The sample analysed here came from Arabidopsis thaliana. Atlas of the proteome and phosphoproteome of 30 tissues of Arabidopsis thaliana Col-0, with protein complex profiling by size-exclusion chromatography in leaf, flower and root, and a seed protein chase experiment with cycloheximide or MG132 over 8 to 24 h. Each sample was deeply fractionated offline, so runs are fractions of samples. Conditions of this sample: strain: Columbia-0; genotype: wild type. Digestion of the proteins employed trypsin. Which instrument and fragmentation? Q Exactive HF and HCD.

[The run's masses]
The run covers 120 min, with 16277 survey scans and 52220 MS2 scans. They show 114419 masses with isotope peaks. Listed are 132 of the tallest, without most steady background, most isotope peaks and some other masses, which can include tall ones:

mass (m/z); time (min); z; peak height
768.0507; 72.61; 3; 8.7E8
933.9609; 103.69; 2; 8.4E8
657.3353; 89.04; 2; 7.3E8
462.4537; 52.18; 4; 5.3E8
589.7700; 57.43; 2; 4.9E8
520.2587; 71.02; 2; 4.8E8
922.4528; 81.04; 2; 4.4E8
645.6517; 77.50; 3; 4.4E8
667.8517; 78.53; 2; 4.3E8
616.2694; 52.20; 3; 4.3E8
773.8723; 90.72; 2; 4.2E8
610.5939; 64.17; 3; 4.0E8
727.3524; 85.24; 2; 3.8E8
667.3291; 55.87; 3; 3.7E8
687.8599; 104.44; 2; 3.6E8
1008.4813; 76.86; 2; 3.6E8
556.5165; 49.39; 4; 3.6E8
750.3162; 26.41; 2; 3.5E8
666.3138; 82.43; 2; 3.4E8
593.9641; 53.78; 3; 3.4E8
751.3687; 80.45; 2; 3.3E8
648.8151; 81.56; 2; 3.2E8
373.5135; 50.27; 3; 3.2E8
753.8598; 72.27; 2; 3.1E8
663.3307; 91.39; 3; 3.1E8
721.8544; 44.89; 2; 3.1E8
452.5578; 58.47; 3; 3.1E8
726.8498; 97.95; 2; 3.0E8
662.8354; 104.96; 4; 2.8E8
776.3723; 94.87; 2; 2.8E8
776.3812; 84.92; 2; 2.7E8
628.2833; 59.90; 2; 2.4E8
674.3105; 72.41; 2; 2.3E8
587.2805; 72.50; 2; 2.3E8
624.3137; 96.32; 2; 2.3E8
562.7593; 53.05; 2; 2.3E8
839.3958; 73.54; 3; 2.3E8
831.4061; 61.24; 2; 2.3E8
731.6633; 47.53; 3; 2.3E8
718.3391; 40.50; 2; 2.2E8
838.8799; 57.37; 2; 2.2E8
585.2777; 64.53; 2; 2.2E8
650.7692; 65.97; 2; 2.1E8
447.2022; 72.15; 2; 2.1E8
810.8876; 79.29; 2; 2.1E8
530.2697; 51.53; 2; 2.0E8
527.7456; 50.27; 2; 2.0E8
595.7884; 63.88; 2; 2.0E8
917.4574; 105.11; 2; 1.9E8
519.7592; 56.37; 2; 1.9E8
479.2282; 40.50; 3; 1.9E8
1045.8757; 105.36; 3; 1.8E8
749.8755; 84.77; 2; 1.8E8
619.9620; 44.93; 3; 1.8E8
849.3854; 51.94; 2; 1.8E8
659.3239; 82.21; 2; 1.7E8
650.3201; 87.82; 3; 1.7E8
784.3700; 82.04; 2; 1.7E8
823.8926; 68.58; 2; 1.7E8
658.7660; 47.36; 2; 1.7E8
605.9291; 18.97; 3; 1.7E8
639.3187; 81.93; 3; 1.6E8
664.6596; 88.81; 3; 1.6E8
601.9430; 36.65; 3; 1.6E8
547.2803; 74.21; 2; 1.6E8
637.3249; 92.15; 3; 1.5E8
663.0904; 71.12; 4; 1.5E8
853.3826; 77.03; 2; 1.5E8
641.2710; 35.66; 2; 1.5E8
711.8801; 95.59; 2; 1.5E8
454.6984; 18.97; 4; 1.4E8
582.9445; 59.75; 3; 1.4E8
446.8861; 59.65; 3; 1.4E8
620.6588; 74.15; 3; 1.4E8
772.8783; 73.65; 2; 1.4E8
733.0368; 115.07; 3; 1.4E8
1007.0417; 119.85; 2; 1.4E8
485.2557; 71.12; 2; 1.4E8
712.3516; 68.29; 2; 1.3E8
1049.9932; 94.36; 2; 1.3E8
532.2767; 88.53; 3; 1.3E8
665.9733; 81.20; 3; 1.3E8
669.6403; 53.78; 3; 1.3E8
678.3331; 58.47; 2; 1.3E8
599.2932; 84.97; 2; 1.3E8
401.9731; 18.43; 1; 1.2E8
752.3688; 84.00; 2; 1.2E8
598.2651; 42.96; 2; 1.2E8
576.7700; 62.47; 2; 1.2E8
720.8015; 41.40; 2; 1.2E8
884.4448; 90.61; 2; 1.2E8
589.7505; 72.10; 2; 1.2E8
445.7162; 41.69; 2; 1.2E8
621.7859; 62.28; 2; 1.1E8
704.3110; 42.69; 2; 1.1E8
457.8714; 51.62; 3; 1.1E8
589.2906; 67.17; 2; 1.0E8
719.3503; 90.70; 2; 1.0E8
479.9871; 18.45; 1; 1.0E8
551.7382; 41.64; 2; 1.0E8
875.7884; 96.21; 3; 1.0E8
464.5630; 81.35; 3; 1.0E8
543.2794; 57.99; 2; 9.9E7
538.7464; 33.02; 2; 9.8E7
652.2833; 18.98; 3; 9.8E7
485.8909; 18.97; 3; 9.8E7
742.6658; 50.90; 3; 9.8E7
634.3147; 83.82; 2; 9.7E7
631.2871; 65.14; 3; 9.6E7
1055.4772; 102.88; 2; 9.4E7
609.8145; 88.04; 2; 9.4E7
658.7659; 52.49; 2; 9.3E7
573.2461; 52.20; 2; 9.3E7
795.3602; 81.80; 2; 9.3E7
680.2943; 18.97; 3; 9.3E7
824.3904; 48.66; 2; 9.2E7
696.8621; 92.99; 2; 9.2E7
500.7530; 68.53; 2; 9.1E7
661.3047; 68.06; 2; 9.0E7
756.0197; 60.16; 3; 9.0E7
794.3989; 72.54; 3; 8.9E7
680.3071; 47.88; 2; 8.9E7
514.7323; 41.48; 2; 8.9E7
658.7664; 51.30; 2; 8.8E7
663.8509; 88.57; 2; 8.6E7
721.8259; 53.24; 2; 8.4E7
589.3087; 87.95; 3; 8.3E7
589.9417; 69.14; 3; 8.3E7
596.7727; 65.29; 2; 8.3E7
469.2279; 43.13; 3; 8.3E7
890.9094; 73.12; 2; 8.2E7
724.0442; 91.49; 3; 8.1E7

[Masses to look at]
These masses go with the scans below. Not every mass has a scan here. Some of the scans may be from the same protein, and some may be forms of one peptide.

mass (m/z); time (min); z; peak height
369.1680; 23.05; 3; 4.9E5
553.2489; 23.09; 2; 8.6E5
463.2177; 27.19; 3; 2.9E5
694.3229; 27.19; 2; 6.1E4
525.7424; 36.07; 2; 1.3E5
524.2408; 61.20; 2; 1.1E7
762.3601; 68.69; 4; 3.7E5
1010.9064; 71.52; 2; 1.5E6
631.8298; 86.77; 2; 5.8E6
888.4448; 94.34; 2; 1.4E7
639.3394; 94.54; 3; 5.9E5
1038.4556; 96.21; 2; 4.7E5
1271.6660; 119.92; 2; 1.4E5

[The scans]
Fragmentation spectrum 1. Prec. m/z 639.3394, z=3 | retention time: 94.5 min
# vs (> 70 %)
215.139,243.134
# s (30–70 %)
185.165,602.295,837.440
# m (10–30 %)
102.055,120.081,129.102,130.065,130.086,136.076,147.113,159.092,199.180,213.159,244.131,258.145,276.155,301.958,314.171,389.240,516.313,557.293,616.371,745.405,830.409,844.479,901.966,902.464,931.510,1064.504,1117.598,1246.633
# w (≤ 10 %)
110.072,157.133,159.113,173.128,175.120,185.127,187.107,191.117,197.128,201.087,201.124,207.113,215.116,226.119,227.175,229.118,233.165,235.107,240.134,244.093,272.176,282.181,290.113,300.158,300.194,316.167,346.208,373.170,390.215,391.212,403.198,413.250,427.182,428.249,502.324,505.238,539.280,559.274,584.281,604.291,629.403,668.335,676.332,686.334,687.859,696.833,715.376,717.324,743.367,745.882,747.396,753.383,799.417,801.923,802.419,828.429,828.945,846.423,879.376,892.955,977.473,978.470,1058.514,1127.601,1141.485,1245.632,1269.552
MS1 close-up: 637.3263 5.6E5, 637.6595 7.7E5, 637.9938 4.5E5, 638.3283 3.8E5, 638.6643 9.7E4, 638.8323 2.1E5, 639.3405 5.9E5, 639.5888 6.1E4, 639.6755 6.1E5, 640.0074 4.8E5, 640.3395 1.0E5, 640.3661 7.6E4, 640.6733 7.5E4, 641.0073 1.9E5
Leading candidate: IEALDKEWSVENILEK
Certainty: very high
Peak labels: 102.055 Imm-E, 129.102 y1-H2O, 130.086 y1-NH3, 147.113 y1, 157.133 AL-CO internal, 159.092 Imm-W, 159.113 SV-CO internal, 185.127 AL internal, 187.107 SV internal, 199.180 IL-CO internal, 201.087 EA internal, 201.124 LD-CO internal, 215.139 a2, 227.175 IL internal, 229.118 LD internal, 243.134 b2, 244.093 EN internal, 244.131 DK internal, 258.145 y2-H2O, 276.155 y2, 300.158 ALD internal, 314.171 b3, 373.170 DKE internal, 389.240 y3, 391.212 b7-H2O(2+), 428.249 ALDK internal, 502.324 y4, 616.371 y5, 745.405 y6, 799.417 b7, 801.923 y13(2+), 802.419 y13(2+) 13C, 828.429 y14-H2O(2+), 837.440 y14(2+), 844.479 y7, 892.955 y15-H2O(2+), 901.966 y15(2+), 902.464 y15(2+) 13C, 931.510 y8, 1117.598 y9, 1246.633 y10

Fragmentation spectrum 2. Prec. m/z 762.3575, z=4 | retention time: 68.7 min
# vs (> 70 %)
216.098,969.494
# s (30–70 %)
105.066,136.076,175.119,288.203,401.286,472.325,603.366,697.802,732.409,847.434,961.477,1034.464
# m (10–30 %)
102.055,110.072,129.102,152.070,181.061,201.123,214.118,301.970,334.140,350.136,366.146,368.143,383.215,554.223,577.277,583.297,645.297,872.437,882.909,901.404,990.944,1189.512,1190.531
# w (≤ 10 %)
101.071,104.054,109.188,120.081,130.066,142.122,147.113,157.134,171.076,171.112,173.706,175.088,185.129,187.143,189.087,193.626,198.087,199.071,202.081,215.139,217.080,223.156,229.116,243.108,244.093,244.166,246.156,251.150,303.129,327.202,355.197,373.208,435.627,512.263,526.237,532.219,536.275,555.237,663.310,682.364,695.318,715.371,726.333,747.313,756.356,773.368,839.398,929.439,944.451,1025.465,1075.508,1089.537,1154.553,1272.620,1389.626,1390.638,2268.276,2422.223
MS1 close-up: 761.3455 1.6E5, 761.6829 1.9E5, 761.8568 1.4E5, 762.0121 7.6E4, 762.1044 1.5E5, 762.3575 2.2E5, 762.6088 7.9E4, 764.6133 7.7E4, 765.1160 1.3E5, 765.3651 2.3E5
Leading candidate: EPHGEIYTNLKDNQNSDQNDEMALIR via the M+2 peak
Certainty: high
Peak labels: 101.071 Imm-Q, 102.055 a1, 104.054 Imm-M, 110.072 Imm-H, 136.076 Imm-Y, 175.119 y1, 288.203 y2, 401.286 y3, 472.325 y4, 532.219 b5-H2O, 603.366 y5, 645.297 b6-H2O, 663.310 b6, 695.318 b18(3+), 732.409 y6, 756.356 b13(2+), 847.434 y7, 944.451 y8-NH3, 961.477 y8, 1089.537 y9, 1154.553 b10

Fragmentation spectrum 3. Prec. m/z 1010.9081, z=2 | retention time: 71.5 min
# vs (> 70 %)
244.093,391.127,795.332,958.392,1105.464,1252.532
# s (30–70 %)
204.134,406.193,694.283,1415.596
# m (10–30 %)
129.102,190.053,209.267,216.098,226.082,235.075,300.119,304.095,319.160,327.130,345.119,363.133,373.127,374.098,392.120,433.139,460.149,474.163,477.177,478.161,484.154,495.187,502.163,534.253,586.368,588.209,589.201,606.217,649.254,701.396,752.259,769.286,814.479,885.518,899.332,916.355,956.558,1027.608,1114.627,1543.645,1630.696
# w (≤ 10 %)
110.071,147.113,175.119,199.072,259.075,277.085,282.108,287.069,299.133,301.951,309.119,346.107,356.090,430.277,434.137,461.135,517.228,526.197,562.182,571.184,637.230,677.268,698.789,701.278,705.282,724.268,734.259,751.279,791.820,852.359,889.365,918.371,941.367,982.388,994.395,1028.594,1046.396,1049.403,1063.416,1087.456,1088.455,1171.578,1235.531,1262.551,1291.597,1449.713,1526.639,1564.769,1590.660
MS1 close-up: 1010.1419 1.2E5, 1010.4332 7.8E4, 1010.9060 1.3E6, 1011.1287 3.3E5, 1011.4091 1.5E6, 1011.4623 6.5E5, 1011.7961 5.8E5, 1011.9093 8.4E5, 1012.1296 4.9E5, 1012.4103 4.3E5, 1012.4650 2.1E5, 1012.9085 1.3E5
Leading candidate: NEM[+15.9949]SQYFFYTC[+57.0215]QSDGK
Certainty: very high
Peak labels: 129.102 y1-H2O, 147.113 y1, 204.134 y2, 216.098 a2, 226.082 b2-H2O, 235.075 M[+15.9949]S internal, 244.093 b2, 259.075 EM[+15.9949]-H2O internal, 277.085 EM[+15.9949] internal, 319.160 y3, 327.130 b3-CH4SO, 363.133 a3, 374.098 b3-NH3, 391.127 b3, 406.193 y4, 460.149 b4-H2O, 461.135 b4-NH3, 477.177 TC[+57.0215]QS internal, 478.161 b4, 517.228 y5-NH3, 526.197 M[+15.9949]SQY internal, 534.253 y5, 588.209 b5-H2O, 606.217 b5, 694.283 y6, 705.282 b6-CH4SO, 751.279 b6-H2O, 752.259 b6-NH3, 769.286 b6, 795.332 y7, 852.359 b7-CH4SO, 889.365 y14(2+), 899.332 b7-NH3, 916.355 b7, 941.367 y8-NH3, 958.392 y8, 1046.396 b8-NH3, 1063.416 b8, 1087.456 y9-H2O, 1088.455 y9-H2O 13C, 1105.464 y9, 1252.532 y10, 1415.596 y11, 1526.639 y12-NH3, 1543.645 y12, 1630.696 y13

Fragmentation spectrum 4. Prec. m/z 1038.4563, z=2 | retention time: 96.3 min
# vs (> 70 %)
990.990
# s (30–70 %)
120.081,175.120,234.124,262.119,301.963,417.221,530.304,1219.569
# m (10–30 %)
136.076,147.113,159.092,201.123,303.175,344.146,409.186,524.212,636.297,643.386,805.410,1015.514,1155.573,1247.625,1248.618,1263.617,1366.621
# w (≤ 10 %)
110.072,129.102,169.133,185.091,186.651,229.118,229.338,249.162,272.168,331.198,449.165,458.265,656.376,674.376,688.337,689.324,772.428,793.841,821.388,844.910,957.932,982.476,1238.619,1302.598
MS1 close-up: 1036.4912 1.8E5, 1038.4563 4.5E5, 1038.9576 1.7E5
Leading candidate: NFFDWM[+15.9949]GM[+15.9949]NEEILNQR
Certainty: very high
Peak labels: 120.081 Imm-F, 159.092 Imm-W, 175.120 y1, 234.124 a2, 262.119 b2, 303.175 y2, 409.186 b3, 417.221 y3, 524.212 b4, 530.304 y4, 643.386 y5, 772.428 y6, 1015.514 y8, 1155.573 y10-CH4SO, 1219.569 y10, 1366.621 y11

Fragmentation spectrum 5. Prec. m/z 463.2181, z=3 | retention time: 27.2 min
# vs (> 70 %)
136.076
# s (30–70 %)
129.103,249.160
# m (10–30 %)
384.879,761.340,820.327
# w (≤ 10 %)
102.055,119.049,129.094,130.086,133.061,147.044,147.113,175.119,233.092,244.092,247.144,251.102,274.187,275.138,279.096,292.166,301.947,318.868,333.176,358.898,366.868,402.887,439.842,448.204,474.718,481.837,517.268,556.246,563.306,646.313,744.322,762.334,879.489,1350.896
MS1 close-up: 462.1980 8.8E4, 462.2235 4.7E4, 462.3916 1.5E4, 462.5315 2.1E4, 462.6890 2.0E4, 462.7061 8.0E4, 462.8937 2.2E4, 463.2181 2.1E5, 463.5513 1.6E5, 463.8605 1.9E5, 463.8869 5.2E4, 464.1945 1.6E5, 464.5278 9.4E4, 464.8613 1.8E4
Leading candidate: YIYKNEEN[+0.9840]GEK
Certainty: very high
Peak labels: 102.055 Imm-E, 129.103 y1-H2O, 130.086 y1-NH3, 136.076 Imm-Y, 147.113 y1, 244.092 NE internal, 249.160 a2, 292.166 YK internal, 333.176 y3, 448.204 y4, 474.718 y8(2+), 556.246 y9(2+), 820.327 y7

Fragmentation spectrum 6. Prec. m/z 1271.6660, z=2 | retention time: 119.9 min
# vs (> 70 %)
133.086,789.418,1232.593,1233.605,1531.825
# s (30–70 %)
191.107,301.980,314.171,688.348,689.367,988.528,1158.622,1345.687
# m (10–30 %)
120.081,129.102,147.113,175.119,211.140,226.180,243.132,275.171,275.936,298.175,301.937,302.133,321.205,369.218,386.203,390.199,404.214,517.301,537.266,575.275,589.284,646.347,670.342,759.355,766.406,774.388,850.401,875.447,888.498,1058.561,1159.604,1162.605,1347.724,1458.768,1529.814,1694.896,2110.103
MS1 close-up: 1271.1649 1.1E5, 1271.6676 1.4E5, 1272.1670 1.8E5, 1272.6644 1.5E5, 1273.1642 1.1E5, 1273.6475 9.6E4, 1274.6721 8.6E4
Leading candidate: unknown

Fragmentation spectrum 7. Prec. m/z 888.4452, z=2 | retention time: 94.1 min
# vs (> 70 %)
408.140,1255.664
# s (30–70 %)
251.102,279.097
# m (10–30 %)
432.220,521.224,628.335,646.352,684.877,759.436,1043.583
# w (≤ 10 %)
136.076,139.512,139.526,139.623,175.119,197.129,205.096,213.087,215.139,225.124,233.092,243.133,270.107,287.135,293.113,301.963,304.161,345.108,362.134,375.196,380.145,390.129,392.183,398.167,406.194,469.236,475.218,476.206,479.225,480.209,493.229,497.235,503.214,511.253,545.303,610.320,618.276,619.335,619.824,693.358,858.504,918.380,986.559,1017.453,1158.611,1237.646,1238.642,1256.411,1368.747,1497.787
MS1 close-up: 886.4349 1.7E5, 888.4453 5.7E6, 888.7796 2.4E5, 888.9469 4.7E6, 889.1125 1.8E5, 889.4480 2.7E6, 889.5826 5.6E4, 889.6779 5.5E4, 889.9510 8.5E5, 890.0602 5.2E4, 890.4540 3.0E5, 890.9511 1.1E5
Leading candidate: not identified

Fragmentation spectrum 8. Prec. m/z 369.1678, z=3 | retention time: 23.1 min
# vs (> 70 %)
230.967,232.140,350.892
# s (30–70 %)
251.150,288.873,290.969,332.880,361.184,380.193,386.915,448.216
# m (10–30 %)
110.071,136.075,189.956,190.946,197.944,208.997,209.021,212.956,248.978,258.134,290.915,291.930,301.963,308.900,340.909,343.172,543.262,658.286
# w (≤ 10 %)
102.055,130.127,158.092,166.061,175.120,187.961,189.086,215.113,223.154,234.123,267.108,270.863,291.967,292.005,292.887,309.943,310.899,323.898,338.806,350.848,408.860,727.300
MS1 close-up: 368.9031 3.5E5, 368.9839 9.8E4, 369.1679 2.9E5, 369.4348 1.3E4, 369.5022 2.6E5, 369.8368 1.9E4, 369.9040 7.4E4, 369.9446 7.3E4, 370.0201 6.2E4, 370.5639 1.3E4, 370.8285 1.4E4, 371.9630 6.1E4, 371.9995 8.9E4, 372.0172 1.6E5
Leading candidate: LHEYDSEGR
Certainty: very high
Peak labels: 102.055 Imm-E, 110.071 Imm-H, 136.075 Imm-Y, 158.092 y1-NH3, 175.120 y1, 215.113 y2-NH3, 223.154 a2, 232.140 y2, 251.150 b2, 343.172 y3-H2O, 361.184 y3, 380.193 b3, 448.216 y4, 543.262 b4, 658.286 b5, 727.300 b6-H2O

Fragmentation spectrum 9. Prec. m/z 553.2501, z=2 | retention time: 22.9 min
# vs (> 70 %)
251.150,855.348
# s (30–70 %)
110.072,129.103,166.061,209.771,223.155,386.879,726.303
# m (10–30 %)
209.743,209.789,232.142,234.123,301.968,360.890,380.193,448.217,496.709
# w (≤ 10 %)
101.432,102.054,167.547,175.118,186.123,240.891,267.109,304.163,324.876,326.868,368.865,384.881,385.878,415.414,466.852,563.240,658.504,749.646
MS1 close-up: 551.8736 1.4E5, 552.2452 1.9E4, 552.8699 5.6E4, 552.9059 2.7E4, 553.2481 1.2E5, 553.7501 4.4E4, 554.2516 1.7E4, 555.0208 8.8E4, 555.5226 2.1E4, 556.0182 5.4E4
The same neutral mass as scan 8, at another charge and at about the same time. Shared peaks include that scan's b2, b3, y1, y2 and y4.
Leading candidate: LHEYDSEGR
Certainty: very high
Peak labels: 102.054 Imm-E, 110.072 Imm-H, 175.118 y1, 223.155 a2, 232.142 y2, 251.150 b2, 267.109 HE internal, 380.193 b3, 448.217 y4, 496.709 y8(2+), 563.240 y5, 726.303 y6, 855.348 y7

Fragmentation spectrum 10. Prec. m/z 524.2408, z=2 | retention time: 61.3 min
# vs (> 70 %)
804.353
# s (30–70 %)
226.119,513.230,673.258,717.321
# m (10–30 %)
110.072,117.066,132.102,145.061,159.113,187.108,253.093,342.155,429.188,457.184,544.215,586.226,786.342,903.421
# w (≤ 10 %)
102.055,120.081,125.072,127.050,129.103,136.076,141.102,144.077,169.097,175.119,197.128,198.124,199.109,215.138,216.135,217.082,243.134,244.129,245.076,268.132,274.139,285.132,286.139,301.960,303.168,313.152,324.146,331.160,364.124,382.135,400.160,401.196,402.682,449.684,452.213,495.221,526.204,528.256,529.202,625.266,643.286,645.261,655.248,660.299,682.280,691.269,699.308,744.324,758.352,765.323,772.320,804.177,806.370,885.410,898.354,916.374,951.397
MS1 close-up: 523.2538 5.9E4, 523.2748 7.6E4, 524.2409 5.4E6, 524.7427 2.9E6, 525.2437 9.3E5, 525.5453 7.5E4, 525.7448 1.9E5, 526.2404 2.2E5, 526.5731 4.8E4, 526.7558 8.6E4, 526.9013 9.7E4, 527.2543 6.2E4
Leading candidate: GSVSGFHDEL
Certainty: very high
Peak labels: 102.055 Imm-E, 110.072 Imm-H, 117.066 a2, 120.081 Imm-F, 127.050 b2-H2O, 132.102 y1, 145.061 b2, 159.113 SV-CO internal, 169.097 SV-H2O internal, 187.108 SV internal, 216.135 a3, 217.082 DE-CO internal, 226.119 b3-H2O, 243.134 y2-H2O, 244.129 b3, 245.076 DE internal, 253.093 HD internal, 274.139 SVS internal, 303.168 a4, 313.152 b4-H2O, 331.160 b4, 342.155 GFH internal, 364.124 HDE-H2O internal, 382.135 HDE internal, 400.160 FHD internal, 402.682 y7(2+), 429.188 SGFH internal, 449.684 b9-H2O(2+), 452.213 y8(2+), 457.184 GFHD internal, 495.221 y4-H2O, 513.230 y4, 529.202 FHDE internal, 660.299 y5, 699.308 y6-H2O, 717.321 y6, 786.342 y7-H2O, 804.353 y7, 885.410 y8-H2O, 903.421 y8, 916.374 b9

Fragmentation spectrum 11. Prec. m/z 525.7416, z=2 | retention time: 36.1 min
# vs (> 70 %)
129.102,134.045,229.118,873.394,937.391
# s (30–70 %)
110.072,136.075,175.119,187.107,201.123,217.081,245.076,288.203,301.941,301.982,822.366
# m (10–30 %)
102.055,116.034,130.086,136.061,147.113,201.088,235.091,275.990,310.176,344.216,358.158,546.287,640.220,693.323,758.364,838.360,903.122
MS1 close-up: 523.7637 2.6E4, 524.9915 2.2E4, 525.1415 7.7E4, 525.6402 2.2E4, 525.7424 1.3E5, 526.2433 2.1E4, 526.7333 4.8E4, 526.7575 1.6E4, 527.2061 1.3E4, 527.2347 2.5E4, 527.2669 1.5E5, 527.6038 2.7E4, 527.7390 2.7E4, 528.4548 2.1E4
Leading candidate: IDEM[+15.9949]EEIR
Certainty: very high
Peak labels: 102.055 Imm-E, 175.119 y1, 201.123 a2, 229.118 b2, 288.203 y2, 358.158 b3, 546.287 y4, 693.323 y5, 758.364 y6-CH4SO, 822.366 y6, 873.394 y7-CH4SO, 937.391 y7

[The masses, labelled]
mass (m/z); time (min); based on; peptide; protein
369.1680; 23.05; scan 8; LHEYDSEGR; Proteasome assembly chaperone 2 (A0A5S9XDH9)
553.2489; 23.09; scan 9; LHEYDSEGR; Proteasome assembly chaperone 2 (A0A5S9XDH9)
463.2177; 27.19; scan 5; YIYKNEEN[+0.9840]GEK; TIC214
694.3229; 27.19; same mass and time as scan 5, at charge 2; YIYKNEEN[+0.9840]GEK; TIC214
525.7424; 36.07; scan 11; IDEM[+15.9949]EEIR; TIC214
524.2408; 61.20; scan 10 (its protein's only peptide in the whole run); GSVSGFHDEL; ILL1 (rests on one peptide)
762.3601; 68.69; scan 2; EPHGEIYTNLKDNQNSDQNDEMALIR via the M+2 peak; TIC214
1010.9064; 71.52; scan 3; NEM[+15.9949]SQYFFYTC[+57.0215]QSDGK; TIC214
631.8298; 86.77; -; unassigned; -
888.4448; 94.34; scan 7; unassigned; -
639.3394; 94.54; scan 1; IEALDKEWSVENILEK; TIC214
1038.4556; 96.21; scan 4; NFFDWM[+15.9949]GM[+15.9949]NEEILNQR; TIC214
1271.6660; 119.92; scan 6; unassigned; -

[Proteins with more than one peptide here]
- Scans 1, 2, 3, 4, 5 and 11: 6 peptides of Protein TIC 214 (TIC214, P56785). These scans cover residues 288-295, 379-394, 452-467, 647-672, 1113-1123 and 1396-1411 of its 1786 residues.